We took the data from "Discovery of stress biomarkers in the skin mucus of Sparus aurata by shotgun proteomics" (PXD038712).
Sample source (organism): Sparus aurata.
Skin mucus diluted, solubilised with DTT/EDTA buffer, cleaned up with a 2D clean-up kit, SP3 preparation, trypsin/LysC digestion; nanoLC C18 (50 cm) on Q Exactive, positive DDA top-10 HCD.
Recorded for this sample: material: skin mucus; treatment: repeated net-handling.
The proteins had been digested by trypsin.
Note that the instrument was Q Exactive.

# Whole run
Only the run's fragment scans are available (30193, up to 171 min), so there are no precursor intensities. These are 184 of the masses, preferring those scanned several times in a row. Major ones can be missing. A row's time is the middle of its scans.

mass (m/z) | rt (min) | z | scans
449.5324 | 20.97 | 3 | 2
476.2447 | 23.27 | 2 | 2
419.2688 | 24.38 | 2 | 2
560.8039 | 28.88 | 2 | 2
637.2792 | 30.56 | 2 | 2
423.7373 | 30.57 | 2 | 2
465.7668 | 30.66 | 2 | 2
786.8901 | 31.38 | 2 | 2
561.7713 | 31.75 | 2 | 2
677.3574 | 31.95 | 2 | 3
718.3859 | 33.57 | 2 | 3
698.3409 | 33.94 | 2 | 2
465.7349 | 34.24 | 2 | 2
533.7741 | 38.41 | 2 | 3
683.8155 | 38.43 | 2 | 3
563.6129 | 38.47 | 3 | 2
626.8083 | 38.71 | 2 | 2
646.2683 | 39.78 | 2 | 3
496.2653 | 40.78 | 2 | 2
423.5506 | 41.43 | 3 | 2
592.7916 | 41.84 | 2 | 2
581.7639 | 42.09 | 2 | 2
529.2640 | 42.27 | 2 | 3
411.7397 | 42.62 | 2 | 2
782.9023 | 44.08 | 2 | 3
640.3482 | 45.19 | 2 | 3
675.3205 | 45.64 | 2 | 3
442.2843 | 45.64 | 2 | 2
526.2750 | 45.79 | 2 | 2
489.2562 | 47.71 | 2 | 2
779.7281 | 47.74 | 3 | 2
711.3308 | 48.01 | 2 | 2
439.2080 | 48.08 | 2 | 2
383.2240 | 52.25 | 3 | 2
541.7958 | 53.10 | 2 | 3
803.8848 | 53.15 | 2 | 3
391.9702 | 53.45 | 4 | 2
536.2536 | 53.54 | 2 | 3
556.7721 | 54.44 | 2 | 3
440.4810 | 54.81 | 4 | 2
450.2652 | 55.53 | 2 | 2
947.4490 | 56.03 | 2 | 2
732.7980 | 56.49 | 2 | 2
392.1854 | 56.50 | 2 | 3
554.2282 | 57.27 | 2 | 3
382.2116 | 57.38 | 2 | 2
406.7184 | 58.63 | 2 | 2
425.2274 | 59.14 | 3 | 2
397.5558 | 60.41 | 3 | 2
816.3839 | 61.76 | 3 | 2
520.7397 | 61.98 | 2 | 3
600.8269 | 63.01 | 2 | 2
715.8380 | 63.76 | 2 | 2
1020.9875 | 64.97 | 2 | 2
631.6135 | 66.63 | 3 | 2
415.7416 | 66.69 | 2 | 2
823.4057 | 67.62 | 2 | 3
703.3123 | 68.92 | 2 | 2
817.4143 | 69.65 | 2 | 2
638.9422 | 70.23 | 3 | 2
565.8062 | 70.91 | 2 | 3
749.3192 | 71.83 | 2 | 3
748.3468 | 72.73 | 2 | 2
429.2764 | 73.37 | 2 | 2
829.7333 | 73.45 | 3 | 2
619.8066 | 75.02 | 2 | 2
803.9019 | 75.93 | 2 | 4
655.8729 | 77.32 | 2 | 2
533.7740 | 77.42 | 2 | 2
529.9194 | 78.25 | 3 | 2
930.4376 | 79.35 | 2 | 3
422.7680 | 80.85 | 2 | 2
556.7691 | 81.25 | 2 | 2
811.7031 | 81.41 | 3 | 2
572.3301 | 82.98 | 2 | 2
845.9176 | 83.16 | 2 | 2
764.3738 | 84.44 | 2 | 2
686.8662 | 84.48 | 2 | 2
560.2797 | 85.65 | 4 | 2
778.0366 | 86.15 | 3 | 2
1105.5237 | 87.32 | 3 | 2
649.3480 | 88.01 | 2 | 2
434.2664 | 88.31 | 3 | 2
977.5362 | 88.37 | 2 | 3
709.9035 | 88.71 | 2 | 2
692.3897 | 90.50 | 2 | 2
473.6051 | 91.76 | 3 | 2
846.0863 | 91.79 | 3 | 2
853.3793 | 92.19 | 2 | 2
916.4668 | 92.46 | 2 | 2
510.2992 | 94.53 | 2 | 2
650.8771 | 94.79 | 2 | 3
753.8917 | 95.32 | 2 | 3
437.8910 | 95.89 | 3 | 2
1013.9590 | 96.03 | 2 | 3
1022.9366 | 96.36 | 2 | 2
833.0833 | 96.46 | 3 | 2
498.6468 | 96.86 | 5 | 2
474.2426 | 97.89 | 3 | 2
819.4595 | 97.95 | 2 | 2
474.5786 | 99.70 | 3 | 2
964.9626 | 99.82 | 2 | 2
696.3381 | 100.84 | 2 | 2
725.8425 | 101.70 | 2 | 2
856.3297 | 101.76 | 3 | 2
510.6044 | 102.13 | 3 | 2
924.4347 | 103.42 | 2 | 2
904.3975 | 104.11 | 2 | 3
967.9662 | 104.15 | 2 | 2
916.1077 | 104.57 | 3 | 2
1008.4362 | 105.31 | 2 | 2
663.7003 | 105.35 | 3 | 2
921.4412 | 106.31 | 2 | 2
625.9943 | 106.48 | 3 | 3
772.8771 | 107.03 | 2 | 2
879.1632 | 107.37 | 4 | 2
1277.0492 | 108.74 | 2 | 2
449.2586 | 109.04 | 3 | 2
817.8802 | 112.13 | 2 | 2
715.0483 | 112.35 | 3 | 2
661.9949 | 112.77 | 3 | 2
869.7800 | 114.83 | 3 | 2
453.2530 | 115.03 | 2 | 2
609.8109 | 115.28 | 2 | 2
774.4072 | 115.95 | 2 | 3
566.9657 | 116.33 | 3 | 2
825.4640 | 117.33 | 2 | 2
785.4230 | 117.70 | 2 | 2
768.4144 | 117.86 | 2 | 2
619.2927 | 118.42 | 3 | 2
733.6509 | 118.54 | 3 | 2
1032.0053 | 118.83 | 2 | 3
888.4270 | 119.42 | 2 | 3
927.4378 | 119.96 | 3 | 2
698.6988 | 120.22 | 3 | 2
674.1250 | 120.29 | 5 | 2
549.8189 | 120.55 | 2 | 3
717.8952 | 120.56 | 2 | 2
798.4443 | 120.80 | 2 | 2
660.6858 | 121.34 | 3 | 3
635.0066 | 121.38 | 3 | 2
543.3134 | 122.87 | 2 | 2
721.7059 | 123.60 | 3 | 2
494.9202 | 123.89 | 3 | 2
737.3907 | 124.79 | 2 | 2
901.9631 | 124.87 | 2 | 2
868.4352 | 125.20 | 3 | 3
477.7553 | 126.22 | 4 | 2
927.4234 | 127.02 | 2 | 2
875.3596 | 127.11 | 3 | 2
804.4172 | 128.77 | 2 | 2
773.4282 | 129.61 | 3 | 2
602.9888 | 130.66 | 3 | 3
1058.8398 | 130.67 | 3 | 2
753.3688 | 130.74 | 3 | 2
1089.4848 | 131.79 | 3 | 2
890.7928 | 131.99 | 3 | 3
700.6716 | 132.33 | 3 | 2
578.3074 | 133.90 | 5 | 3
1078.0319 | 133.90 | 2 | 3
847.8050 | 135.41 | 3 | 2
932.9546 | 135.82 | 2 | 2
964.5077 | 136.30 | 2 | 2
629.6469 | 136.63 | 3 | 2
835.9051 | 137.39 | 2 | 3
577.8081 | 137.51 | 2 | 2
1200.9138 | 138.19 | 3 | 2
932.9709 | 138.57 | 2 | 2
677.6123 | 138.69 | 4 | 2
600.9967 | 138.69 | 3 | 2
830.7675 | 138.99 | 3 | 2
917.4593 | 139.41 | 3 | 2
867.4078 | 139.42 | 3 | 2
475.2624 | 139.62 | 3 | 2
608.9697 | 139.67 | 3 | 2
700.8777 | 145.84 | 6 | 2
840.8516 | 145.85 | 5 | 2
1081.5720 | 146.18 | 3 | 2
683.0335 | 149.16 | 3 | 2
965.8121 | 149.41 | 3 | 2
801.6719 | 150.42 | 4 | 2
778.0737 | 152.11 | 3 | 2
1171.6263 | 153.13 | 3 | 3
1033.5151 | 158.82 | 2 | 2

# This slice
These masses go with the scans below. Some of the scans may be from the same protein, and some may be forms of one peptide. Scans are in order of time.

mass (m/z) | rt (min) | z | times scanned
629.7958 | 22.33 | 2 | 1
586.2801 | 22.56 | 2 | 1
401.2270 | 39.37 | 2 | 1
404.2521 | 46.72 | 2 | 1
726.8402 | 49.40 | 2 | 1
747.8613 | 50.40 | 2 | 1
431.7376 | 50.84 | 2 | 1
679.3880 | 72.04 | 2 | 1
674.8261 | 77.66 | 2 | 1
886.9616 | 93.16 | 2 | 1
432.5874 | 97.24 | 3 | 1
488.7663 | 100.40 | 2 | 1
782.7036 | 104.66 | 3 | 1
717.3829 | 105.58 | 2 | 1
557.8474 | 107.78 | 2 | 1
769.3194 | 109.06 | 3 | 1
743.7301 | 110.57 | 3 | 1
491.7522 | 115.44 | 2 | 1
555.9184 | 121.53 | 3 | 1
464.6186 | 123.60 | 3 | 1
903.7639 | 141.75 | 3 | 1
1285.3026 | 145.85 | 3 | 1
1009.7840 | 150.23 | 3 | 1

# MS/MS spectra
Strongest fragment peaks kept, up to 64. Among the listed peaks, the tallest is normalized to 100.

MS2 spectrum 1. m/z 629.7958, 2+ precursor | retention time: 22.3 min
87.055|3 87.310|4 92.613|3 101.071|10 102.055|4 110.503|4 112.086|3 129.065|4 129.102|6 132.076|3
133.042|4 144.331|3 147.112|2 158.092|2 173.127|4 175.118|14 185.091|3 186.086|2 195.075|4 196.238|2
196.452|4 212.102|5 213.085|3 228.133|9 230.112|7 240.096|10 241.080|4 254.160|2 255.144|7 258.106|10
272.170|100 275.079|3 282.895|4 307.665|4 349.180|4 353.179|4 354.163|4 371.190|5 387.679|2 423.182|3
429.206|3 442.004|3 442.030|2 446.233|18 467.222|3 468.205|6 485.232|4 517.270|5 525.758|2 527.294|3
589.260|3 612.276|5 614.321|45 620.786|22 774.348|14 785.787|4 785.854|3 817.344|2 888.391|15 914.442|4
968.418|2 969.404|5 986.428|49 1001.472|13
Interpretation: QELNC[Carbamidomethyl]PAPSRS (firm, 99%)
Fragment assignments:
87.055|3(immonium N) 87.310|4(none) 92.613|3(none) 101.071|10(a1) 102.055|4(immonium E) 110.503|4(none) 112.086|3(immonium R-NH3) 129.065|4(none) 129.102|6(none) 132.076|3(none)
133.042|4(immonium C(cam)) 144.331|3(none) 147.112|2(none) 158.092|2(none) 173.127|4(none) 175.118|14(none) 185.091|3(internal-PS) 186.086|2(none) 195.075|4(none) 196.238|2(none)
196.452|4(none) 212.102|5(none) 213.085|3(none) 228.133|9(internal-LN) 230.112|7(a2) 240.096|10(b2-H2O) 241.080|4(b2-NH3) 254.160|2(none) 255.144|7(none) 258.106|10(b2)
272.170|100(none) 275.079|3(internal-NC[Carbamidomethyl]) 282.895|4(none) 307.665|4(y6 2+) 349.180|4(y3) 353.179|4(b3-H2O) 354.163|4(b3-NH3) 371.190|5(b3) 387.679|2(y7 2+) 423.182|3(none)
429.206|3(y4-NH3) 442.004|3(none) 442.030|2(none) 446.233|18(y4) 467.222|3(b4-H2O) 468.205|6(b4-NH3) 485.232|4(b4) 517.270|5(y5) 525.758|2(none) 527.294|3(none)
589.260|3(none) 612.276|5(none) 614.321|45(y6) 620.786|22(parent-H2O 2+) 774.348|14(y7) 785.787|4(none) 785.854|3(none) 817.344|2(none) 888.391|15(y8) 914.442|4(none)
968.418|2(none) 969.404|5(none) 986.428|49(none) 1001.472|13(y9)

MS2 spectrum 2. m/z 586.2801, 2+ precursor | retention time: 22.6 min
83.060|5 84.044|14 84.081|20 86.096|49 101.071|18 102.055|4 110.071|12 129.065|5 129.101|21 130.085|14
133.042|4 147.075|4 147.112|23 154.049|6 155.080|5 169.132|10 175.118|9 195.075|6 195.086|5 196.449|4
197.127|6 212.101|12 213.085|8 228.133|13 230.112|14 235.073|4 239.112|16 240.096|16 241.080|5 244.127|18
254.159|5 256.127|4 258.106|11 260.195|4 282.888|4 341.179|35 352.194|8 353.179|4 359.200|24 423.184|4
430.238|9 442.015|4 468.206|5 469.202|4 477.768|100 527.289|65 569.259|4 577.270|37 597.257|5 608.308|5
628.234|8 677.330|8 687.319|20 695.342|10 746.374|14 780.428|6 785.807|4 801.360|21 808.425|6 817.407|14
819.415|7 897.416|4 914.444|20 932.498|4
Relative to scan 1, this peptide measures about 87.03 Da lighter. Recurring here: scan 1's b2. Shifted by that mass: scan 1's y4 to 359.200 (y3 here), y5 to 430.238 (y4 here), y6 to 527.289 (y5 here), y7 to 687.319 (y6 here), y8 to 801.360 (y7 here).
Interpretation: QELNC[Carbamidomethyl]PAPSR (firm, 99%)
Fragment assignments:
83.060|5(none) 84.044|14(immonium E-H2O) 84.081|20(none) 86.096|49(immonium L/I) 101.071|18(a1) 102.055|4(immonium E) 110.071|12(none) 129.065|5(none) 129.101|21(none) 130.085|14(none)
133.042|4(immonium C(cam)) 147.075|4(none) 147.112|23(none) 154.049|6(none) 155.080|5(none) 169.132|10(none) 175.118|9(y1) 195.075|6(none) 195.086|5(none) 196.449|4(none)
197.127|6(none) 212.101|12(none) 213.085|8(none) 228.133|13(internal-LN) 230.112|14(a2) 235.073|4(none) 239.112|16(none) 240.096|16(b2-H2O) 241.080|5(b2-NH3) 244.127|18(none)
254.159|5(none) 256.127|4(internal-APS) 258.106|11(b2) 260.195|4(none) 282.888|4(none) 341.179|35(none) 352.194|8(none) 353.179|4(b3-H2O) 359.200|24(y3) 423.184|4(none)
430.238|9(y4) 442.015|4(none) 468.206|5(b4-NH3) 469.202|4(none) 477.768|100(none) 527.289|65(y5) 569.259|4(none) 577.270|37(parent-H2O 2+) 597.257|5(none) 608.308|5(none)
628.234|8(b5-NH3) 677.330|8(none) 687.319|20(y6) 695.342|10(none) 746.374|14(none) 780.428|6(none) 785.807|4(none) 801.360|21(y7) 808.425|6(none) 817.407|14(none)
819.415|7(none) 897.416|4(y8-NH3) 914.444|20(y8) 932.498|4(none)

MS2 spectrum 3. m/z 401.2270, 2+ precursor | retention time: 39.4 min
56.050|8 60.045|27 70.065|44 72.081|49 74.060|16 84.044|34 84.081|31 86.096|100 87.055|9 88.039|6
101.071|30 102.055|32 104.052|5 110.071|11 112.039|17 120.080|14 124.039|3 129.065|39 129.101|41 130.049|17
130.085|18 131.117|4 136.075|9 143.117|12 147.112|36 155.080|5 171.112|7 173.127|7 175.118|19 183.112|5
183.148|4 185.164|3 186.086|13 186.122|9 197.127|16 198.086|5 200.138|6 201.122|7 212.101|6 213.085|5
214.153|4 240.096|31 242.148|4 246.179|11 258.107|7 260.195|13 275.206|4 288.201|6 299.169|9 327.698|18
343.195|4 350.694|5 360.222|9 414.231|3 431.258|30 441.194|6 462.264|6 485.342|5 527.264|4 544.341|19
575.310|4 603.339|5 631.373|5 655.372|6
Interpretation: [Acetyl]-SQIANVK (firm, 99%)
Fragment assignments:
56.050|8(none) 60.045|27(immonium S) 70.065|44(none) 72.081|49(immonium V) 74.060|16(none) 84.044|34(immonium Q-NH3) 84.081|31(immonium K-NH3) 86.096|100(immonium L/I) 87.055|9(immonium N) 88.039|6(none)
101.071|30(immonium Q) 102.055|32(a1) 104.052|5(none) 110.071|11(none) 112.039|17(none) 120.080|14(none) 124.039|3(none) 129.065|39(none) 129.101|41(y1-H2O) 130.049|17(b1)
130.085|18(y1-NH3) 131.117|4(none) 136.075|9(none) 143.117|12(none) 147.112|36(y1) 155.080|5(none) 171.112|7(none) 173.127|7(none) 175.118|19(none) 183.112|5(none)
183.148|4(none) 185.164|3(none) 186.086|13(none) 186.122|9(none) 197.127|16(none) 198.086|5(none) 200.138|6(none) 201.122|7(none) 212.101|6(none) 213.085|5(none)
214.153|4(none) 240.096|31(b2-H2O) 242.148|4(none) 246.179|11(y2) 258.107|7(b2) 260.195|13(none) 275.206|4(none) 288.201|6(none) 299.169|9(internal-IAN) 327.698|18(none)
343.195|4(a3) 350.694|5(none) 360.222|9(y3) 414.231|3(y4-NH3) 431.258|30(y4) 441.194|6(none) 462.264|6(none) 485.342|5(none) 527.264|4(none) 544.341|19(y5)
575.310|4(none) 603.339|5(none) 631.373|5(none) 655.372|6(y6-NH3)

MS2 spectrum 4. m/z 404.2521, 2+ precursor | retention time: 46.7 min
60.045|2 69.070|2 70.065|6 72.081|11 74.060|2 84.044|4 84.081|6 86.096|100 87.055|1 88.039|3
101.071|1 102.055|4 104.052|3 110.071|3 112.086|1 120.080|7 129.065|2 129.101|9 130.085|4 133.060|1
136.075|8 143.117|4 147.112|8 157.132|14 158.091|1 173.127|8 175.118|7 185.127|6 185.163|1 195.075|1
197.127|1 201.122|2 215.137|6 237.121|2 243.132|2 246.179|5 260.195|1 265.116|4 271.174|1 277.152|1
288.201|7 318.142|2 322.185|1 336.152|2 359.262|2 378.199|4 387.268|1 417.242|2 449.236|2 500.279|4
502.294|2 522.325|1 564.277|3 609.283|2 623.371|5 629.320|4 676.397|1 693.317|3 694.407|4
Interpretation: LATYLVK (firm, 99%)
Fragment assignments:
60.045|2(none) 69.070|2(none) 70.065|6(none) 72.081|11(immonium V) 74.060|2(immonium T) 84.044|4(none) 84.081|6(immonium K-NH3) 86.096|100(immonium L/I) 87.055|1(none) 88.039|3(none)
101.071|1(none) 102.055|4(none) 104.052|3(none) 110.071|3(none) 112.086|1(none) 120.080|7(none) 129.065|2(none) 129.101|9(y1-H2O) 130.085|4(y1-NH3) 133.060|1(none)
136.075|8(immonium Y) 143.117|4(none) 147.112|8(y1) 157.132|14(a2) 158.091|1(none) 173.127|8(none) 175.118|7(none) 185.127|6(b2) 185.163|1(none) 195.075|1(none)
197.127|1(none) 201.122|2(none) 215.137|6(none) 237.121|2(internal-TY-CO) 243.132|2(none) 246.179|5(y2) 260.195|1(none) 265.116|4(internal-TY) 271.174|1(none) 277.152|1(internal-YL)
288.201|7(none) 318.142|2(internal-ATY-H2O) 322.185|1(none) 336.152|2(internal-ATY) 359.262|2(y3) 378.199|4(internal-TYL) 387.268|1(none) 417.242|2(none) 449.236|2(b4) 500.279|4(none)
502.294|2(none) 522.325|1(y4) 564.277|3(none) 609.283|2(none) 623.371|5(y5) 629.320|4(none) 676.397|1(y6-H2O) 693.317|3(none) 694.407|4(y6)

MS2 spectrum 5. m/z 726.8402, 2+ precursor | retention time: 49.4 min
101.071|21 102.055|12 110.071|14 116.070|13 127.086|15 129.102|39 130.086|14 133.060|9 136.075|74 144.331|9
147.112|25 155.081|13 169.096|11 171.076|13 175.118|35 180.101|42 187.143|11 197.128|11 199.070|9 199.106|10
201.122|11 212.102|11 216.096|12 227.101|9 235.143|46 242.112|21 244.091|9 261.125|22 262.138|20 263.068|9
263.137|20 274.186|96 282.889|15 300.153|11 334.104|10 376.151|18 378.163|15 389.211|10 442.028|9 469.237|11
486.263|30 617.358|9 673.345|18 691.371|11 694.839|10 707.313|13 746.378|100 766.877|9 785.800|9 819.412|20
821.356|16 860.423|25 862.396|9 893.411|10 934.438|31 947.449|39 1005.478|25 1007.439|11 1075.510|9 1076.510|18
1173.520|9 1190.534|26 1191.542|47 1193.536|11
Interpretation: VYDQSNPYPDVR (firm, 99%)
Fragment assignments:
101.071|21(immonium Q) 102.055|12(none) 110.071|14(none) 116.070|13(none) 127.086|15(none) 129.102|39(none) 130.086|14(none) 133.060|9(none) 136.075|74(immonium Y) 144.331|9(none)
147.112|25(none) 155.081|13(none) 169.096|11(none) 171.076|13(none) 175.118|35(y1) 180.101|42(none) 187.143|11(none) 197.128|11(none) 199.070|9(none) 199.106|10(none)
201.122|11(none) 212.102|11(internal-NP) 216.096|12(internal-QS) 227.101|9(none) 235.143|46(a2) 242.112|21(none) 244.091|9(internal-DQ) 261.125|22(none) 262.138|20(none) 263.068|9(none)
263.137|20(b2) 274.186|96(y2) 282.889|15(none) 300.153|11(none) 334.104|10(none) 376.151|18(internal-YPD) 378.163|15(b3) 389.211|10(y3) 442.028|9(none) 469.237|11(y4-NH3)
486.263|30(y4) 617.358|9(none) 673.345|18(none) 691.371|11(none) 694.839|10(none) 707.313|13(none) 746.378|100(y6) 766.877|9(none) 785.800|9(none) 819.412|20(none)
821.356|16(none) 860.423|25(y7) 862.396|9(none) 893.411|10(none) 934.438|31(none) 947.449|39(y8) 1005.478|25(none) 1007.439|11(none) 1075.510|9(y9) 1076.510|18(none)
1173.520|9(y10-NH3) 1190.534|26(y10) 1191.542|47(none) 1193.536|11(none)

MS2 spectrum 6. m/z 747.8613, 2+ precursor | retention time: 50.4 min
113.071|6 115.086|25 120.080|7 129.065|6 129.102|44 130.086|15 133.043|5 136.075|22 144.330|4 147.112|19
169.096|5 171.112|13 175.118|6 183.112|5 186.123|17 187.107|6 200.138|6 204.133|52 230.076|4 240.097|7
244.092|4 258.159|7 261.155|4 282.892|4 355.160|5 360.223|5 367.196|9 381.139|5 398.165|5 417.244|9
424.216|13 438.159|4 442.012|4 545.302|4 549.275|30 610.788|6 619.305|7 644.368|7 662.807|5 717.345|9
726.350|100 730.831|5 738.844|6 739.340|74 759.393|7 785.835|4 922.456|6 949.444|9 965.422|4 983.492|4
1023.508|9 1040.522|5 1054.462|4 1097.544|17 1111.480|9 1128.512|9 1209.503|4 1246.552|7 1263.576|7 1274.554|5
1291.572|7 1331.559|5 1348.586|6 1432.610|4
Interpretation: IGADN[Deamidated]TYDVQGGVGK (fair, 75%); IGADNTYDVQGGVGK with an M+1 precursor (speculative, 20%)
Fragment assignments, assuming the first:
113.071|6(none) 115.086|25(none) 120.080|7(none) 129.065|6(none) 129.102|44(y1-H2O) 130.086|15(y1-NH3) 133.043|5(none) 136.075|22(immonium Y) 144.330|4(none) 147.112|19(y1)
169.096|5(none) 171.112|13(b2) 175.118|6(none) 183.112|5(none) 186.123|17(y2-H2O) 187.107|6(y2-NH3) 200.138|6(none) 204.133|52(y2) 230.076|4(none) 240.097|7(none)
244.092|4(internal-GAD) 258.159|7(none) 261.155|4(none) 282.892|4(none) 355.160|5(none) 360.223|5(y4) 367.196|9(none) 381.139|5(none) 398.165|5(none) 417.244|9(y5)
424.216|13(none) 438.159|4(none) 442.012|4(none) 545.302|4(y6) 549.275|30(none) 610.788|6(none) 619.305|7(none) 644.368|7(y7) 662.807|5(y13 2+) 717.345|9(none)
726.350|100(none) 730.831|5(none) 738.844|6(parent-H2O 2+) 739.340|74(parent-NH3 2+) 759.393|7(y8) 785.835|4(none) 922.456|6(y9) 949.444|9(none) 965.422|4(none) 983.492|4(none)
1023.508|9(y10) 1040.522|5(none) 1054.462|4(none) 1097.544|17(none) 1111.480|9(none) 1128.512|9(none) 1209.503|4(none) 1246.552|7(none) 1263.576|7(a13) 1274.554|5(b13-NH3)
1291.572|7(b13) 1331.559|5(b14-NH3) 1348.586|6(b14) 1432.610|4(none)

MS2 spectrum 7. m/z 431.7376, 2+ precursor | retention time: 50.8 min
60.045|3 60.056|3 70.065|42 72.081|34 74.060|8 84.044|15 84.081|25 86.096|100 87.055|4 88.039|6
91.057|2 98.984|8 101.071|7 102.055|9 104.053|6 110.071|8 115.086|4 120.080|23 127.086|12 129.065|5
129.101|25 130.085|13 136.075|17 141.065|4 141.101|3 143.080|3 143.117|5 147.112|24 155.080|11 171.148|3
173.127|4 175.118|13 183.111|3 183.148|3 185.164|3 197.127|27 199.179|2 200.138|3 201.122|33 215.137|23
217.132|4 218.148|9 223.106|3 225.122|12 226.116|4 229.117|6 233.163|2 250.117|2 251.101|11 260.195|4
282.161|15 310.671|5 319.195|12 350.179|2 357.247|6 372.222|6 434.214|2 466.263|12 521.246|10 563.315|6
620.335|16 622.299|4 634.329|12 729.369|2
Interpretation: ELGPFTAK (firm, 99%)
Fragment assignments:
60.045|3(none) 60.056|3(none) 70.065|42(immonium P) 72.081|34(none) 74.060|8(immonium T) 84.044|15(immonium E-H2O) 84.081|25(immonium K-NH3) 86.096|100(immonium L/I) 87.055|4(none) 88.039|6(none)
91.057|2(none) 98.984|8(none) 101.071|7(none) 102.055|9(a1) 104.053|6(none) 110.071|8(none) 115.086|4(none) 120.080|23(immonium F) 127.086|12(internal-GP-CO) 129.065|5(none)
129.101|25(y1-H2O) 130.085|13(y1-NH3) 136.075|17(none) 141.065|4(none) 141.101|3(none) 143.080|3(none) 143.117|5(none) 147.112|24(y1) 155.080|11(internal-GP) 171.148|3(none)
173.127|4(none) 175.118|13(none) 183.111|3(none) 183.148|3(none) 185.164|3(none) 197.127|27(none) 199.179|2(none) 200.138|3(y2-H2O) 201.122|33(y2-NH3) 215.137|23(a2)
217.132|4(none) 218.148|9(y2) 223.106|3(none) 225.122|12(b2-H2O) 226.116|4(none) 229.117|6(none) 233.163|2(none) 250.117|2(none) 251.101|11(none) 260.195|4(none)
282.161|15(y5 2+) 310.671|5(y6 2+) 319.195|12(y3) 350.179|2(none) 357.247|6(none) 372.222|6(none) 434.214|2(none) 466.263|12(y4) 521.246|10(none) 563.315|6(y5)
620.335|16(y6) 622.299|4(none) 634.329|12(none) 729.369|2(none)

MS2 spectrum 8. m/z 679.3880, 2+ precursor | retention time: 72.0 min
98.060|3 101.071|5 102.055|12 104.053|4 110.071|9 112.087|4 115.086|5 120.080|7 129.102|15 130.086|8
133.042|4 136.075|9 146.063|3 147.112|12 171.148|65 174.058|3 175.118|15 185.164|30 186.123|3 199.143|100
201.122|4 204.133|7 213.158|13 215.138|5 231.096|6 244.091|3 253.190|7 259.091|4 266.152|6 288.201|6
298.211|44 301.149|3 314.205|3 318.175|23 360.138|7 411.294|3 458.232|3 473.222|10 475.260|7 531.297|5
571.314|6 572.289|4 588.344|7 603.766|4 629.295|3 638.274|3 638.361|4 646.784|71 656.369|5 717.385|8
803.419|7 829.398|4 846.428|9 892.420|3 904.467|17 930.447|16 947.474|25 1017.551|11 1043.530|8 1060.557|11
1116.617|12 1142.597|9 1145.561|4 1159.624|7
Interpretation: no confident match

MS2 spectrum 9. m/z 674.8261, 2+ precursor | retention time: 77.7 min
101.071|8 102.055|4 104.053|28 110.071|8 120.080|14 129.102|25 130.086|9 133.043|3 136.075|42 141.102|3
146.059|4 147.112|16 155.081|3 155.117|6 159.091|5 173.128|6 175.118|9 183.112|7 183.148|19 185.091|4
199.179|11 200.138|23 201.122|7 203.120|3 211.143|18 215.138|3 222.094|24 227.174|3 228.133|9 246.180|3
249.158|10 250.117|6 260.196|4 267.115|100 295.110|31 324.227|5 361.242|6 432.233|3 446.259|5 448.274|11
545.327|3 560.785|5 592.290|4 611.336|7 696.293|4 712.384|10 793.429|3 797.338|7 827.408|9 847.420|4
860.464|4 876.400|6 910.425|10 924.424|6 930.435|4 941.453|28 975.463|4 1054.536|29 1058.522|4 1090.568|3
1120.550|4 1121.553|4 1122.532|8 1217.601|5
Interpretation: MYLNDTYSTLK (firm, 99%)
Fragment assignments:
101.071|8(none) 102.055|4(none) 104.053|28(immonium M) 110.071|8(none) 120.080|14(none) 129.102|25(y1-H2O) 130.086|9(y1-NH3) 133.043|3(none) 136.075|42(immonium Y) 141.102|3(none)
146.059|4(none) 147.112|16(y1) 155.081|3(none) 155.117|6(none) 159.091|5(none) 173.128|6(none) 175.118|9(none) 183.112|7(none) 183.148|19(none) 185.091|4(none)
199.179|11(none) 200.138|23(none) 201.122|7(none) 203.120|3(none) 211.143|18(none) 215.138|3(internal-TL) 222.094|24(none) 227.174|3(none) 228.133|9(none) 246.180|3(none)
249.158|10(none) 250.117|6(none) 260.196|4(y2) 267.115|100(a2) 295.110|31(b2) 324.227|5(none) 361.242|6(y3) 432.233|3(none) 446.259|5(none) 448.274|11(y4)
545.327|3(none) 560.785|5(none) 592.290|4(none) 611.336|7(y5) 696.293|4(none) 712.384|10(y6) 793.429|3(none) 797.338|7(none) 827.408|9(y7) 847.420|4(none)
860.464|4(none) 876.400|6(none) 910.425|10(none) 924.424|6(y8-NH3) 930.435|4(none) 941.453|28(y8) 975.463|4(none) 1054.536|29(y9) 1058.522|4(none) 1090.568|3(none)
1120.550|4(none) 1121.553|4(none) 1122.532|8(none) 1217.601|5(y10)
Likely co-fragmented peptide: NLDM[Oxidation]DSIVAEVK (2+), giving 228.133 is b2, 246.180 is y2, 446.259 is y4, 545.327 is y5, 860.464 is y8, 1122.532 is y10

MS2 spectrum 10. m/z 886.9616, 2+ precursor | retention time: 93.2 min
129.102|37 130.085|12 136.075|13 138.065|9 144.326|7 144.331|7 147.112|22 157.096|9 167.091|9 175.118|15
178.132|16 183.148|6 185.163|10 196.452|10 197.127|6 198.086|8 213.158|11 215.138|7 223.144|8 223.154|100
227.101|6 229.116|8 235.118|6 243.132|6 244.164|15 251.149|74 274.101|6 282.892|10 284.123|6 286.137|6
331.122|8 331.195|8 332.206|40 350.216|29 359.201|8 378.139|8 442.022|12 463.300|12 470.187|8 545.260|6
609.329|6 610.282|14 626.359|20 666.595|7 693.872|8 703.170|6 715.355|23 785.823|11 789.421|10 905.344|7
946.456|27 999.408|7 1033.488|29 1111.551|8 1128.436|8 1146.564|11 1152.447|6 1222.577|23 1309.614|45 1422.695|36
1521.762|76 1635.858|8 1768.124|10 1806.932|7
Interpretation: unidentified

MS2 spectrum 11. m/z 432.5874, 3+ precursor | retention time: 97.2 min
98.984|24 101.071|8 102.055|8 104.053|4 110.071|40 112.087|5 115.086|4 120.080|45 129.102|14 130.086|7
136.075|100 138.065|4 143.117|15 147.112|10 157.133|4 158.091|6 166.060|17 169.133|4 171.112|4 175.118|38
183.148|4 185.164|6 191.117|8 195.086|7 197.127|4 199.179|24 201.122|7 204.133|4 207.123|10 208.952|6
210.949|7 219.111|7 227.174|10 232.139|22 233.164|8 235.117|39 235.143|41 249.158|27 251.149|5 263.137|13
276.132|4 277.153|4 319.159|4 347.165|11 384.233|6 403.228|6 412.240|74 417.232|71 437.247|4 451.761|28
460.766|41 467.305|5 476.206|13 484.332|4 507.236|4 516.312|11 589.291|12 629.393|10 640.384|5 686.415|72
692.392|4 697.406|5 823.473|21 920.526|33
Interpretation: VYIPHGLILDR (firm, 99%)
Fragment assignments:
98.984|24(none) 101.071|8(none) 102.055|8(none) 104.053|4(none) 110.071|40(immonium H) 112.087|5(immonium R-NH3) 115.086|4(none) 120.080|45(none) 129.102|14(none) 130.086|7(none)
136.075|100(immonium Y) 138.065|4(none) 143.117|15(internal-GL-CO) 147.112|10(none) 157.133|4(none) 158.091|6(y1-NH3) 166.060|17(none) 169.133|4(none) 171.112|4(internal-GL) 175.118|38(y1)
183.148|4(none) 185.164|6(none) 191.117|8(none) 195.086|7(internal-HG) 197.127|4(none) 199.179|24(internal-LI-CO) 201.122|7(none) 204.133|4(none) 207.123|10(internal-PH-CO) 208.952|6(none)
210.949|7(none) 219.111|7(none) 227.174|10(internal-LI) 232.139|22(none) 233.164|8(none) 235.117|39(internal-PH) 235.143|41(a2) 249.158|27(internal-YI-CO) 251.149|5(none) 263.137|13(b2)
276.132|4(none) 277.153|4(internal-YI) 319.159|4(none) 347.165|11(none) 384.233|6(none) 403.228|6(y3) 412.240|74(y7 2+) 417.232|71(none) 437.247|4(none) 451.761|28(y8-H2O 2+)
460.766|41(y8 2+) 467.305|5(none) 476.206|13(none) 484.332|4(none) 507.236|4(none) 516.312|11(y4) 589.291|12(none) 629.393|10(y5) 640.384|5(none) 686.415|72(y6)
692.392|4(none) 697.406|5(none) 823.473|21(y7) 920.526|33(y8)

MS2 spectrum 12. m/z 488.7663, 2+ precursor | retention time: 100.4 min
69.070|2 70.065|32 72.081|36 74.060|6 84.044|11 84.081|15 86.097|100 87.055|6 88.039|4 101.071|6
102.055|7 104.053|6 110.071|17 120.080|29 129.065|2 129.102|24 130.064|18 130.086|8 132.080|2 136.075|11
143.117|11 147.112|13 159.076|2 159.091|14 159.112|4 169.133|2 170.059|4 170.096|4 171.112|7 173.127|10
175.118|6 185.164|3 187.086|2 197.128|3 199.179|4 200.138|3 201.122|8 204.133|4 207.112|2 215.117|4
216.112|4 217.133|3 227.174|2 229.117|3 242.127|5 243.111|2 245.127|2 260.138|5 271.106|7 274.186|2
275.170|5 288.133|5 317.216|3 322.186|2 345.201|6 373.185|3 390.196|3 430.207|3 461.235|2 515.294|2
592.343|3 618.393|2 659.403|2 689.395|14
Interpretation: WTPFQGLK (firm, 98%)
Fragment assignments:
69.070|2(none) 70.065|32(immonium P) 72.081|36(none) 74.060|6(immonium T) 84.044|11(immonium Q-NH3) 84.081|15(immonium K-NH3) 86.097|100(immonium L/I) 87.055|6(none) 88.039|4(none) 101.071|6(immonium Q)
102.055|7(none) 104.053|6(none) 110.071|17(none) 120.080|29(immonium F) 129.065|2(none) 129.102|24(y1-H2O) 130.064|18(none) 130.086|8(y1-NH3) 132.080|2(none) 136.075|11(none)
143.117|11(internal-GL-CO) 147.112|13(y1) 159.076|2(none) 159.091|14(immonium W) 159.112|4(none) 169.133|2(none) 170.059|4(none) 170.096|4(none) 171.112|7(internal-GL) 173.127|10(none)
175.118|6(none) 185.164|3(none) 187.086|2(none) 197.128|3(none) 199.179|4(none) 200.138|3(none) 201.122|8(none) 204.133|4(none) 207.112|2(none) 215.117|4(none)
216.112|4(none) 217.133|3(internal-PF-CO) 227.174|2(none) 229.117|3(none) 242.127|5(none) 243.111|2(none) 245.127|2(internal-PF) 260.138|5(a2) 271.106|7(none) 274.186|2(none)
275.170|5(none) 288.133|5(b2) 317.216|3(y3) 322.186|2(none) 345.201|6(y6 2+) 373.185|3(internal-PFQ) 390.196|3(none) 430.207|3(internal-PFQG) 461.235|2(none) 515.294|2(none)
592.343|3(y5) 618.393|2(none) 659.403|2(none) 689.395|14(y6)

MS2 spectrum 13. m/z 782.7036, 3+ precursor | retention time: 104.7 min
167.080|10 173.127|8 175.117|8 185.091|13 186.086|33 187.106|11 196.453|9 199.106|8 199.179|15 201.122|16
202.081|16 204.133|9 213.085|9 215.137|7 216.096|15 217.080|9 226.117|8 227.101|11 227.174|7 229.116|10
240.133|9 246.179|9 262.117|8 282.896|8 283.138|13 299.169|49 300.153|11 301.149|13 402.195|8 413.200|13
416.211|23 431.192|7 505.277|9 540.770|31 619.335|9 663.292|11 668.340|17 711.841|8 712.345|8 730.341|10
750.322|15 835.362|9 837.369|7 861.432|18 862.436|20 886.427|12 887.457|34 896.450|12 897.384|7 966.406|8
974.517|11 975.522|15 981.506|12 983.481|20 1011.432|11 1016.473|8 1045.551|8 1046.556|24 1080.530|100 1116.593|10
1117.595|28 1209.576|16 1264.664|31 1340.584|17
Interpretation: NSVTNSTTANFEPSLDYC[Carbamidomethyl]VVK (firm, 99%)
Fragment assignments:
167.080|10(none) 173.127|8(y3 2+) 175.117|8(none) 185.091|13(none) 186.086|33(none) 187.106|11(none) 196.453|9(none) 199.106|8(none) 199.179|15(none) 201.122|16(none)
202.081|16(b2) 204.133|9(none) 213.085|9(none) 215.137|7(none) 216.096|15(none) 217.080|9(none) 226.117|8(none) 227.101|11(none) 227.174|7(none) 229.116|10(none)
240.133|9(none) 246.179|9(y2) 262.117|8(none) 282.896|8(none) 283.138|13(b3-H2O) 299.169|49(none) 300.153|11(none) 301.149|13(b3) 402.195|8(b4) 413.200|13(internal-PSLD)
416.211|23(none) 431.192|7(none) 505.277|9(y4) 540.770|31(y9 2+) 619.335|9(none) 663.292|11(none) 668.340|17(y5) 711.841|8(none) 712.345|8(none) 730.341|10(none)
750.322|15(none) 835.362|9(none) 837.369|7(none) 861.432|18(none) 862.436|20(none) 886.427|12(none) 887.457|34(none) 896.450|12(y7) 897.384|7(none) 966.406|8(none)
974.517|11(none) 975.522|15(none) 981.506|12(none) 983.481|20(y8) 1011.432|11(none) 1016.473|8(none) 1045.551|8(none) 1046.556|24(none) 1080.530|100(y9) 1116.593|10(none)
1117.595|28(none) 1209.576|16(y10) 1264.664|31(none) 1340.584|17(none)

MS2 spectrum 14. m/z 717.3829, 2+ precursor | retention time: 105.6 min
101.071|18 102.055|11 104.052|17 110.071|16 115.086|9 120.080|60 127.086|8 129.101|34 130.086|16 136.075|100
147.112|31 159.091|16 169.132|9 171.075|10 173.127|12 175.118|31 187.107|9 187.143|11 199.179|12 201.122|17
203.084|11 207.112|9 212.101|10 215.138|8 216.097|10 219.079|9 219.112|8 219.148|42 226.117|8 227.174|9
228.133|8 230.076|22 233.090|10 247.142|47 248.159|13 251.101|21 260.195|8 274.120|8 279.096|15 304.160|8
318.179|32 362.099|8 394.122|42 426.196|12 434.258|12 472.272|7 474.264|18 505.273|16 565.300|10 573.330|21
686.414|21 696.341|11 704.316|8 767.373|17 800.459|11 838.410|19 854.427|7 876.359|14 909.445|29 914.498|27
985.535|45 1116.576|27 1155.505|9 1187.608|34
Interpretation: VFAMANNLVAVER (firm, 99%)
Fragment assignments:
101.071|18(none) 102.055|11(immonium E) 104.052|17(immonium M) 110.071|16(none) 115.086|9(none) 120.080|60(immonium F) 127.086|8(none) 129.101|34(none) 130.086|16(none) 136.075|100(none)
147.112|31(none) 159.091|16(none) 169.132|9(none) 171.075|10(none) 173.127|12(none) 175.118|31(y1) 187.107|9(none) 187.143|11(none) 199.179|12(none) 201.122|17(none)
203.084|11(none) 207.112|9(none) 212.101|10(none) 215.138|8(none) 216.097|10(none) 219.079|9(none) 219.112|8(none) 219.148|42(a2) 226.117|8(none) 227.174|9(none)
228.133|8(none) 230.076|22(none) 233.090|10(none) 247.142|47(b2) 248.159|13(none) 251.101|21(none) 260.195|8(none) 274.120|8(internal-AMA) 279.096|15(none) 304.160|8(y2)
318.179|32(b3) 362.099|8(none) 394.122|42(none) 426.196|12(none) 434.258|12(none) 472.272|7(none) 474.264|18(y4) 505.273|16(none) 565.300|10(none) 573.330|21(y5)
686.414|21(y6) 696.341|11(none) 704.316|8(none) 767.373|17(none) 800.459|11(y7) 838.410|19(none) 854.427|7(none) 876.359|14(none) 909.445|29(none) 914.498|27(y8)
985.535|45(y9) 1116.576|27(y10) 1155.505|9(none) 1187.608|34(y11)
Likely co-fragmented peptide: YDDMAAAMMSVTK (2+), giving 147.112 is y1, 248.159 is y2, 279.096 is b2, 394.122 is b3, 434.258 is y4, 565.300 is y5, 696.341 is y6, 767.373 is y7, 838.410 is y8, 909.445 is y9, 1155.505 is y11

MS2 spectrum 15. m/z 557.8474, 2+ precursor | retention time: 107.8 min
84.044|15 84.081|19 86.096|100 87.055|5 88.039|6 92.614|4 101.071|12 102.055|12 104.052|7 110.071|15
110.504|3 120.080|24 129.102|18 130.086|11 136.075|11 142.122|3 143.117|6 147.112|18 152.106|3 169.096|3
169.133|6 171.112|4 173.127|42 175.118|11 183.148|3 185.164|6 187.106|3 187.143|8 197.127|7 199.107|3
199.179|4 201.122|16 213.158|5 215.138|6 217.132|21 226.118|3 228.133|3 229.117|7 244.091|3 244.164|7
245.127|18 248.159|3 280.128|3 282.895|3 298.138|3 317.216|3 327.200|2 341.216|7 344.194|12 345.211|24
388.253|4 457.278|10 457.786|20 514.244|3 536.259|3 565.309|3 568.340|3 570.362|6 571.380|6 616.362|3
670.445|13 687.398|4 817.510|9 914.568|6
Interpretation: TVPFVIIPTK (firm, 99%)
Fragment assignments:
84.044|15(none) 84.081|19(immonium K-NH3) 86.096|100(immonium L/I) 87.055|5(none) 88.039|6(none) 92.614|4(none) 101.071|12(none) 102.055|12(none) 104.052|7(none) 110.071|15(none)
110.504|3(none) 120.080|24(immonium F) 129.102|18(y1-H2O) 130.086|11(y1-NH3) 136.075|11(none) 142.122|3(none) 143.117|6(none) 147.112|18(y1) 152.106|3(none) 169.096|3(none)
169.133|6(internal-VP-CO) 171.112|4(internal-PT-CO) 173.127|42(a2) 175.118|11(none) 183.148|3(none) 185.164|6(internal-VI-CO) 187.106|3(none) 187.143|8(none) 197.127|7(internal-VP) 199.107|3(internal-PT)
199.179|4(none) 201.122|16(b2) 213.158|5(internal-VI) 215.138|6(none) 217.132|21(internal-PF-CO) 226.118|3(none) 228.133|3(none) 229.117|7(none) 244.091|3(none) 244.164|7(none)
245.127|18(internal-PF) 248.159|3(y2) 280.128|3(none) 282.895|3(none) 298.138|3(none) 317.216|3(none) 327.200|2(y3-H2O) 341.216|7(none) 344.194|12(internal-VPF) 345.211|24(y3)
388.253|4(none) 457.278|10(internal-PFVI) 457.786|20(y8 2+) 514.244|3(none) 536.259|3(none) 565.309|3(none) 568.340|3(none) 570.362|6(internal-PFVII) 571.380|6(y5) 616.362|3(none)
670.445|13(y6) 687.398|4(none) 817.510|9(y7) 914.568|6(y8)

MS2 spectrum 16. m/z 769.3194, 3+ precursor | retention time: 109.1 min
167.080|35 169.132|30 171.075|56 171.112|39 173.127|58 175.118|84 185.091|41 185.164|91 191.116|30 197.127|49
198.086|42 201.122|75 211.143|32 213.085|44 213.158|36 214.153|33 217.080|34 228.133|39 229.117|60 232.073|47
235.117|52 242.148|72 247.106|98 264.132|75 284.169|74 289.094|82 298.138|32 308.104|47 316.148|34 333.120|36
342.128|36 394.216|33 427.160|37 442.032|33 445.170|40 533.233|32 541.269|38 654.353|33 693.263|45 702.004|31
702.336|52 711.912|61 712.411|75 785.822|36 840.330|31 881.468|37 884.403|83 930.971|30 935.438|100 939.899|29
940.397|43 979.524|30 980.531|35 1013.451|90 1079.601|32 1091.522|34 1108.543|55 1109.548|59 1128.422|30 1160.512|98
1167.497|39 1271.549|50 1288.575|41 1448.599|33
Interpretation: QYSTAC[Carbamidomethyl]FC[Carbamidomethyl]QFEDDLEQHK (good, 90%)
Fragment assignments:
167.080|35(none) 169.132|30(none) 171.075|56(none) 171.112|39(none) 173.127|58(none) 175.118|84(none) 185.091|41(none) 185.164|91(none) 191.116|30(none) 197.127|49(none)
198.086|42(none) 201.122|75(none) 211.143|32(none) 213.085|44(none) 213.158|36(none) 214.153|33(none) 217.080|34(none) 228.133|39(none) 229.117|60(none) 232.073|47(none)
235.117|52(none) 242.148|72(none) 247.106|98(none) 264.132|75(a2) 284.169|74(y2) 289.094|82(none) 298.138|32(none) 308.104|47(none) 316.148|34(none) 333.120|36(internal-TAC[Carbamidomethyl])
342.128|36(none) 394.216|33(y3-H2O) 427.160|37(none) 442.032|33(none) 445.170|40(none) 533.233|32(b5-H2O) 541.269|38(y4) 654.353|33(y5) 693.263|45(b6-H2O) 702.004|31(none)
702.336|52(none) 711.912|61(none) 712.411|75(none) 785.822|36(none) 840.330|31(b7-H2O) 881.468|37(none) 884.403|83(y7) 930.971|30(none) 935.438|100(none) 939.899|29(none)
940.397|43(none) 979.524|30(none) 980.531|35(none) 1013.451|90(y8) 1079.601|32(none) 1091.522|34(none) 1108.543|55(none) 1109.548|59(none) 1128.422|30(b9-H2O) 1160.512|98(y9)
1167.497|39(none) 1271.549|50(y10-NH3) 1288.575|41(y10) 1448.599|33(y11)

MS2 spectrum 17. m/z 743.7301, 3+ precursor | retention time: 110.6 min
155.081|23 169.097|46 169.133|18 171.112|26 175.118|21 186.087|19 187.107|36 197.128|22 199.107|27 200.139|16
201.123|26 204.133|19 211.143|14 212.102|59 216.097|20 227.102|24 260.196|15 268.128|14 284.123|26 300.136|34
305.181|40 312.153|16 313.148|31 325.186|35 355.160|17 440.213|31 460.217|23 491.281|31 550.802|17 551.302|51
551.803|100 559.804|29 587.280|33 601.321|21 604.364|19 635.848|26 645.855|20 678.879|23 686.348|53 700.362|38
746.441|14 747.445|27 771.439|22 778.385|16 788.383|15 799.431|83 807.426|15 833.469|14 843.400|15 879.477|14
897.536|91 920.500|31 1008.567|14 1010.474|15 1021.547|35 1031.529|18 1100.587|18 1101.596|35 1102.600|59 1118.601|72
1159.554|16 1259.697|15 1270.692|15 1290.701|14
Interpretation: IPVQDFVPNTPTSTQISVTGK (firm, 99%)
Fragment assignments:
155.081|23(none) 169.097|46(none) 169.133|18(none) 171.112|26(none) 175.118|21(none) 186.087|19(none) 187.107|36(y2-NH3) 197.128|22(none) 199.107|27(none) 200.139|16(none)
201.123|26(none) 204.133|19(y2) 211.143|14(b2) 212.102|59(none) 216.097|20(none) 227.102|24(none) 260.196|15(none) 268.128|14(none) 284.123|26(none) 300.136|34(none)
305.181|40(y3) 312.153|16(none) 313.148|31(internal-PNT) 325.186|35(internal-PVQ) 355.160|17(none) 440.213|31(internal-PVQD) 460.217|23(none) 491.281|31(y5) 550.802|17(y11-H2O 2+) 551.302|51(none)
551.803|100(none) 559.804|29(y11 2+) 587.280|33(internal-PVQDF) 601.321|21(y12-H2O 2+) 604.364|19(y6) 635.848|26(none) 645.855|20(none) 678.879|23(none) 686.348|53(internal-PVQDFV) 700.362|38(b6)
746.441|14(none) 747.445|27(none) 771.439|22(a7) 778.385|16(none) 788.383|15(none) 799.431|83(b7) 807.426|15(none) 833.469|14(y8) 843.400|15(none) 879.477|14(none)
897.536|91(none) 920.500|31(y9) 1008.567|14(none) 1010.474|15(none) 1021.547|35(y10) 1031.529|18(none) 1100.587|18(y11-H2O) 1101.596|35(none) 1102.600|59(none) 1118.601|72(y11)
1159.554|16(none) 1259.697|15(none) 1270.692|15(none) 1290.701|14(none)

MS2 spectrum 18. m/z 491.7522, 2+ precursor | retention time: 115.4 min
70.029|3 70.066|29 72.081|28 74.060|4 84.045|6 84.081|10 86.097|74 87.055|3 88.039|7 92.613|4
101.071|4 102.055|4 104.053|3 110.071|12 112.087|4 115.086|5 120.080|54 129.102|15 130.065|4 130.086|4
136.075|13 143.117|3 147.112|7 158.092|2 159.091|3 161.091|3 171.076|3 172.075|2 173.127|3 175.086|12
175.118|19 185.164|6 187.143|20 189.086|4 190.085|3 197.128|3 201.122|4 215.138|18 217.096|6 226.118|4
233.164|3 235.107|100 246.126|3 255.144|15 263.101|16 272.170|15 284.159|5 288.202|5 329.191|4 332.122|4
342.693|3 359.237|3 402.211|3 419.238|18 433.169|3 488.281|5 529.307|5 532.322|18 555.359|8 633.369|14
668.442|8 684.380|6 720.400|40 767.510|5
Interpretation: DFSTLFPR (firm, 99%)
Fragment assignments:
70.029|3(none) 70.066|29(immonium P) 72.081|28(none) 74.060|4(immonium T) 84.045|6(none) 84.081|10(none) 86.097|74(immonium L/I) 87.055|3(none) 88.039|7(a1) 92.613|4(none)
101.071|4(none) 102.055|4(none) 104.053|3(none) 110.071|12(none) 112.087|4(immonium R-NH3) 115.086|5(none) 120.080|54(immonium F) 129.102|15(none) 130.065|4(none) 130.086|4(none)
136.075|13(none) 143.117|3(none) 147.112|7(none) 158.092|2(y1-NH3) 159.091|3(none) 161.091|3(internal-ST-CO) 171.076|3(internal-ST-H2O) 172.075|2(none) 173.127|3(none) 175.086|12(none)
175.118|19(y1) 185.164|6(none) 187.143|20(internal-TL-CO) 189.086|4(internal-ST) 190.085|3(none) 197.128|3(internal-TL-H2O) 201.122|4(none) 215.138|18(internal-TL) 217.096|6(none) 226.118|4(none)
233.164|3(none) 235.107|100(a2) 246.126|3(none) 255.144|15(y2-NH3) 263.101|16(b2) 272.170|15(y2) 284.159|5(none) 288.202|5(none) 329.191|4(none) 332.122|4(b3-H2O)
342.693|3(none) 359.237|3(none) 402.211|3(y3-NH3) 419.238|18(y3) 433.169|3(b4-H2O) 488.281|5(none) 529.307|5(none) 532.322|18(y4) 555.359|8(none) 633.369|14(y5)
668.442|8(none) 684.380|6(none) 720.400|40(y6) 767.510|5(none)

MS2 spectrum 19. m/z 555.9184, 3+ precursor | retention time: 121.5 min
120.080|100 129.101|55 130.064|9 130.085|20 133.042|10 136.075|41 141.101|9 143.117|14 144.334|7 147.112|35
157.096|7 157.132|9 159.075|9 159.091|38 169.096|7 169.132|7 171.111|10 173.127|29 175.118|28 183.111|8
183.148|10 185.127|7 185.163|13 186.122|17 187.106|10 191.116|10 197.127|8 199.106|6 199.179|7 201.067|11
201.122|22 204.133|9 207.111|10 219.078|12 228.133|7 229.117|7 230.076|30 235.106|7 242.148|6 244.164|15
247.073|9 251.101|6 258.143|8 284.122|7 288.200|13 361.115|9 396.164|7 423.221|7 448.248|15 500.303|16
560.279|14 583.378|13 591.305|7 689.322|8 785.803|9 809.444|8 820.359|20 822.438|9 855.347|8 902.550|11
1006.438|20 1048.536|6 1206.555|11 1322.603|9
Interpretation: MDNVSLWMEHFEK (firm, 99%)
Fragment assignments:
120.080|100(immonium F) 129.101|55(y1-H2O) 130.064|9(none) 130.085|20(y1-NH3) 133.042|10(none) 136.075|41(none) 141.101|9(none) 143.117|14(none) 144.334|7(none) 147.112|35(y1)
157.096|7(none) 157.132|9(none) 159.075|9(none) 159.091|38(immonium W) 169.096|7(none) 169.132|7(none) 171.111|10(none) 173.127|29(none) 175.118|28(none) 183.111|8(none)
183.148|10(none) 185.127|7(none) 185.163|13(none) 186.122|17(none) 187.106|10(none) 191.116|10(none) 197.127|8(none) 199.106|6(none) 199.179|7(none) 201.067|11(none)
201.122|22(none) 204.133|9(none) 207.111|10(none) 219.078|12(a2) 228.133|7(none) 229.117|7(none) 230.076|30(none) 235.106|7(none) 242.148|6(none) 244.164|15(none)
247.073|9(b2) 251.101|6(none) 258.143|8(y2-H2O) 284.122|7(none) 288.200|13(none) 361.115|9(b3) 396.164|7(none) 423.221|7(y3) 448.248|15(none) 500.303|16(none)
560.279|14(y4) 583.378|13(none) 591.305|7(none) 689.322|8(y5) 785.803|9(none) 809.444|8(none) 820.359|20(y6) 822.438|9(none) 855.347|8(none) 902.550|11(none)
1006.438|20(y7) 1048.536|6(none) 1206.555|11(y9) 1322.603|9(none)

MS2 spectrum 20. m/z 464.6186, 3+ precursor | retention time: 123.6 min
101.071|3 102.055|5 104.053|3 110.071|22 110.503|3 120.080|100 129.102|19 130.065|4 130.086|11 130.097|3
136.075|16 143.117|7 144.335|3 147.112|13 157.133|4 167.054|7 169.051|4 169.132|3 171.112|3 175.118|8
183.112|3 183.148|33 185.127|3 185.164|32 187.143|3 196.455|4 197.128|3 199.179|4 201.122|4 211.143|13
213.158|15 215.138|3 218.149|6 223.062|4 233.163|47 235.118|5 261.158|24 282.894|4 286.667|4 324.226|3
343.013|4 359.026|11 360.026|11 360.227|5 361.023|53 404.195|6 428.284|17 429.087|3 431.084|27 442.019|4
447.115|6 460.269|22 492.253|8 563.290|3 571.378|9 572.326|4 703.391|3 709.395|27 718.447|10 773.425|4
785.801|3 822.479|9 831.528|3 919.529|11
Interpretation: FLVIPIGSHPLAK (firm, 99%)
Fragment assignments:
101.071|3(none) 102.055|5(none) 104.053|3(none) 110.071|22(immonium H) 110.503|3(none) 120.080|100(immonium F) 129.102|19(y1-H2O) 130.065|4(none) 130.086|11(y1-NH3) 130.097|3(none)
136.075|16(none) 143.117|7(internal-IG-CO) 144.335|3(none) 147.112|13(y1) 157.133|4(internal-LA-CO) 167.054|7(none) 169.051|4(none) 169.132|3(none) 171.112|3(internal-IG) 175.118|8(none)
183.112|3(none) 183.148|33(internal-IP-CO) 185.127|3(internal-LA) 185.164|32(internal-LV-CO) 187.143|3(none) 196.455|4(none) 197.128|3(none) 199.179|4(none) 201.122|4(y2-NH3) 211.143|13(internal-IP)
213.158|15(internal-LV) 215.138|3(none) 218.149|6(y2) 223.062|4(none) 233.163|47(a2) 235.118|5(internal-HP) 261.158|24(b2) 282.894|4(none) 286.667|4(none) 324.226|3(internal-IPI)
343.013|4(none) 359.026|11(none) 360.026|11(none) 360.227|5(b3) 361.023|53(none) 404.195|6(none) 428.284|17(y4) 429.087|3(none) 431.084|27(none) 442.019|4(none)
447.115|6(none) 460.269|22(y9 2+) 492.253|8(internal-PIGSH) 563.290|3(none) 571.378|9(none) 572.326|4(none) 703.391|3(none) 709.395|27(y7) 718.447|10(none) 773.425|4(none)
785.801|3(none) 822.479|9(y8) 831.528|3(none) 919.529|11(y9)

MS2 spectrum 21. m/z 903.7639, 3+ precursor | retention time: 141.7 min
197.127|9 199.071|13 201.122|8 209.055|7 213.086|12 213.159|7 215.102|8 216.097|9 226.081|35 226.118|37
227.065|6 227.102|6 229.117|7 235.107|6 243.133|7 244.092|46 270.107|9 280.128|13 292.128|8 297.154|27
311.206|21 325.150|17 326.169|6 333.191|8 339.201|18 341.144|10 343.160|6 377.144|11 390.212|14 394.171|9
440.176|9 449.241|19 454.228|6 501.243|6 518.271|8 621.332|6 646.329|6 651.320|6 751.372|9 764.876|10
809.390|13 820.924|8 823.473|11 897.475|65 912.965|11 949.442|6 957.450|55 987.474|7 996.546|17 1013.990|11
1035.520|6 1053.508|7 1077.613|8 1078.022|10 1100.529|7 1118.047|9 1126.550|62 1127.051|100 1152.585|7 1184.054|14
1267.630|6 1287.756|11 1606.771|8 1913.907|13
Interpretation: ENVDPGAIPFMDRDVMLYQQGWK (firm, 99%)
Fragment assignments:
197.127|9(none) 199.071|13(none) 201.122|8(none) 209.055|7(none) 213.086|12(none) 213.159|7(none) 215.102|8(none) 216.097|9(a2) 226.081|35(b2-H2O) 226.118|37(internal-PGA)
227.065|6(b2-NH3) 227.102|6(none) 229.117|7(none) 235.107|6(none) 243.133|7(none) 244.092|46(b2) 270.107|9(internal-DPG) 280.128|13(none) 292.128|8(none) 297.154|27(none)
311.206|21(none) 325.150|17(b3-H2O) 326.169|6(none) 333.191|8(y2) 339.201|18(internal-PGAI) 341.144|10(internal-DPGA) 343.160|6(b3) 377.144|11(none) 390.212|14(y3) 394.171|9(none)
440.176|9(b4-H2O) 449.241|19(none) 454.228|6(none) 501.243|6(y4-NH3) 518.271|8(y4) 621.332|6(none) 646.329|6(y5) 651.320|6(none) 751.372|9(none) 764.876|10(none)
809.390|13(y6) 820.924|8(none) 823.473|11(none) 897.475|65(none) 912.965|11(none) 949.442|6(none) 957.450|55(y15 2+) 987.474|7(none) 996.546|17(none) 1013.990|11(y16 2+)
1035.520|6(none) 1053.508|7(y8) 1077.613|8(none) 1078.022|10(y18 2+) 1100.529|7(none) 1118.047|9(none) 1126.550|62(y19 2+) 1127.051|100(y19 2+ M+1) 1152.585|7(y9) 1184.054|14(y20 2+)
1267.630|6(none) 1287.756|11(none) 1606.771|8(none) 1913.907|13(y15)

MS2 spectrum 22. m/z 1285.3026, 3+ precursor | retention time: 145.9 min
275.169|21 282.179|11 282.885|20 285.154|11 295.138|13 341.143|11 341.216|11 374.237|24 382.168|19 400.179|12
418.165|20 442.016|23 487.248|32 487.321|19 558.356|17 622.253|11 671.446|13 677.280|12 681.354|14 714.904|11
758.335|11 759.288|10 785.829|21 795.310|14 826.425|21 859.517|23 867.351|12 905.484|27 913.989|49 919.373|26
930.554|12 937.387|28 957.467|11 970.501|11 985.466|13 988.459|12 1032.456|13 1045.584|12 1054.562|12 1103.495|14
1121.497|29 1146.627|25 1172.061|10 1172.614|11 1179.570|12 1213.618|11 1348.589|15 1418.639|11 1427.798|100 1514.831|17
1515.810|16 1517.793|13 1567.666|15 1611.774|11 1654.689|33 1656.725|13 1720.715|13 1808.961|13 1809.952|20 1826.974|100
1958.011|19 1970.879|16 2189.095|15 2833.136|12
Interpretation: EDFSSGTAAALAGGVTMVC[Carbamidomethyl]AMPNTSPAITDASTLALVQK (good, 90%)
Fragment assignments:
275.169|21(y2) 282.179|11(internal-PAI) 282.885|20(none) 285.154|11(internal-AGGV) 295.138|13(none) 341.143|11(none) 341.216|11(internal-LVQ) 374.237|24(y3) 382.168|19(none) 400.179|12(internal-PNTS)
418.165|20(none) 442.016|23(none) 487.248|32(none) 487.321|19(y4) 558.356|17(y5) 622.253|11(none) 671.446|13(y6) 677.280|12(none) 681.354|14(none) 714.904|11(none)
758.335|11(none) 759.288|10(none) 785.829|21(none) 795.310|14(b8) 826.425|21(none) 859.517|23(y8) 867.351|12(none) 905.484|27(y18-NH3 2+) 913.989|49(y18 2+) 919.373|26(b10-H2O)
930.554|12(y9) 937.387|28(b10) 957.467|11(none) 970.501|11(y19-H2O 2+) 985.466|13(none) 988.459|12(none) 1032.456|13(b11-H2O) 1045.584|12(y10) 1054.562|12(none) 1103.495|14(b12-H2O)
1121.497|29(b12) 1146.627|25(y11) 1172.061|10(none) 1172.614|11(none) 1179.570|12(none) 1213.618|11(none) 1348.589|15(none) 1418.639|11(none) 1427.798|100(y14) 1514.831|17(y15)
1515.810|16(none) 1517.793|13(none) 1567.666|15(none) 1611.774|11(none) 1654.689|33(none) 1656.725|13(none) 1720.715|13(none) 1808.961|13(y18-H2O) 1809.952|20(y18-NH3) 1826.974|100(y18)
1958.011|19(y19) 1970.879|16(none) 2189.095|15(y21) 2833.136|12(none)

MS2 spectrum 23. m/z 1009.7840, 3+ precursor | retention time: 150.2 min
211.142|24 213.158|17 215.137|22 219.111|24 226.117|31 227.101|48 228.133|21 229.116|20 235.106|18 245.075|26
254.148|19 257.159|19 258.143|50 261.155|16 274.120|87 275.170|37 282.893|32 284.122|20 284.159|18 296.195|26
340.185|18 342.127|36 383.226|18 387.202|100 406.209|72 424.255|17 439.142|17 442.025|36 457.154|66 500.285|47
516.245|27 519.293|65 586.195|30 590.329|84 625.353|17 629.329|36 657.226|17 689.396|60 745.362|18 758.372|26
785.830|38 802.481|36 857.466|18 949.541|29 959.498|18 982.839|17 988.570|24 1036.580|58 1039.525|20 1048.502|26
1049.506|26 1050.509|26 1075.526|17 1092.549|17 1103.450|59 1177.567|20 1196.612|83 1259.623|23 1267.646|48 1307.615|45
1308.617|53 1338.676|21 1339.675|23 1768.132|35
Interpretation: IC[Carbamidomethyl]LLEEDDDPEDDEAAC[Carbamidomethyl]SFLVALMQK with an M+1 precursor (firm, 99%)
Fragment assignments:
211.142|24(none) 213.158|17(internal-LV) 215.137|22(none) 219.111|24(none) 226.117|31(none) 227.101|48(internal-PE) 228.133|21(none) 229.116|20(none) 235.106|18(internal-SF) 245.075|26(internal-ED)
254.148|19(none) 257.159|19(y2-H2O) 258.143|50(y2-NH3) 261.155|16(none) 274.120|87(b2) 275.170|37(y2) 282.893|32(none) 284.122|20(none) 284.159|18(none) 296.195|26(none)
340.185|18(none) 342.127|36(internal-DPE) 383.226|18(none) 387.202|100(b3) 406.209|72(y3) 424.255|17(none) 439.142|17(none) 442.025|36(none) 457.154|66(internal-DDPE) 500.285|47(b4)
516.245|27(internal-C[Carbamidomethyl]LLE) 519.293|65(y4) 586.195|30(internal-PEDDE) 590.329|84(y5) 625.353|17(none) 629.329|36(b5) 657.226|17(none) 689.396|60(y6) 745.362|18(none) 758.372|26(b6)
785.830|38(none) 802.481|36(y7) 857.466|18(none) 949.541|29(y8) 959.498|18(none) 982.839|17(none) 988.570|24(none) 1036.580|58(y9) 1039.525|20(none) 1048.502|26(none)
1049.506|26(none) 1050.509|26(none) 1075.526|17(none) 1092.549|17(none) 1103.450|59(b9) 1177.567|20(none) 1196.612|83(y10) 1259.623|23(none) 1267.646|48(y11) 1307.615|45(none)
1308.617|53(none) 1338.676|21(y12) 1339.675|23(y12 M+1) 1768.132|35(none)

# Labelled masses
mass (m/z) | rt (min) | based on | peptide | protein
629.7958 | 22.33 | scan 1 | QELNC[Carbamidomethyl]PAPSRS | Complement C3-like (A0A671XQY0)
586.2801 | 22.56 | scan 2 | QELNC[Carbamidomethyl]PAPSR | Complement C3-like (A0A671XQY0)
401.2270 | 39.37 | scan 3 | [Acetyl]-SQIANVK | Uncharacterized protein (A0A671VBW7)
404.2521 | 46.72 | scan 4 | LATYLVK | Keratin, type I cytoskeletal 13-like (A0A671WE89) (or a close relative)
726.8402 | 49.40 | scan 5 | VYDQSNPYPDVR | usp24
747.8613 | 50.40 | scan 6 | IGADN[Deamidated]TYDVQGGVGK (uncertain) | Uncharacterized protein (A0A671VBW7)
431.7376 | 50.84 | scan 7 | ELGPFTAK | Calpain 1, (mu/I) large subunit b (A0A671V3P2)
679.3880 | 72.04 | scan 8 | unknown | -
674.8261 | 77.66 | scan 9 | MYLNDTYSTLK | CAD
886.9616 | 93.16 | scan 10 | unknown | -
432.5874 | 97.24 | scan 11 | VYIPHGLILDR | HPRT1
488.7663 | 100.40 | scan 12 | WTPFQGLK | CAD
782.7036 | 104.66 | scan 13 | NSVTNSTTANFEPSLDYC[Carbamidomethyl]VVK | CAD
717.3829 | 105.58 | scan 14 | VFAMANNLVAVER | Complement C3-like (A0A671XQY0)
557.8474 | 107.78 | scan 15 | TVPFVIIPTK | Complement C3-like (A0A671XQY0)
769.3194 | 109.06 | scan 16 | QYSTAC[Carbamidomethyl]FC[Carbamidomethyl]QFEDDLEQHK | niban1a
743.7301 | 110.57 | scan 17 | IPVQDFVPNTPTSTQISVTGK | Complement C3-like (A0A671XQY0)
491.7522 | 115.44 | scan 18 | DFSTLFPR | mapk13
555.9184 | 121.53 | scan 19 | MDNVSLWMEHFEK | CAD
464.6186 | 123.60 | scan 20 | FLVIPIGSHPLAK | a variant or close relative of PACS1
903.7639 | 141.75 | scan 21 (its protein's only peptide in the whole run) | ENVDPGAIPFMDRDVMLYQQGWK | ZC3HC1 (rests on one peptide)
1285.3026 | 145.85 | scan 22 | EDFSSGTAAALAGGVTMVC[Carbamidomethyl]AMPNTSPAITDASTLALVQK | CAD
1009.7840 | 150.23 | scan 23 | IC[Carbamidomethyl]LLEEDDDPEDDEAAC[Carbamidomethyl]SFLVALMQK with an M+1 precursor | Calpain 1, (mu/I) large subunit b (A0A671V3P2)

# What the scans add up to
- Scans 1, 2, 14, 15 and 17: 5 peptides of Complement C3-like (LOC115582832, A0A671XQY0). These scans cover residues 645-655, 886-895, 956-976 and 1076-1088 of its 1651 residues.
- Scans 3 and 6: 2 peptides of Uncharacterized protein (A0A671VBW7). These scans cover residues 2-8 and 19-33 of its 95 residues.
- Scans 7 and 23: 2 peptides of Calpain 1, (mu/I) large subunit b (A0A671V3P2). These scans cover residues 64-71 and 383-408 of its 675 residues.
- Scans 9, 12, 13, 19 and 22: 5 peptides of Multifunctional protein CAD (CAD, A0A671UB43). These scans cover residues 719-739, 1487-1525, 1561-1584 and 1774-1781 of its 2224 residues.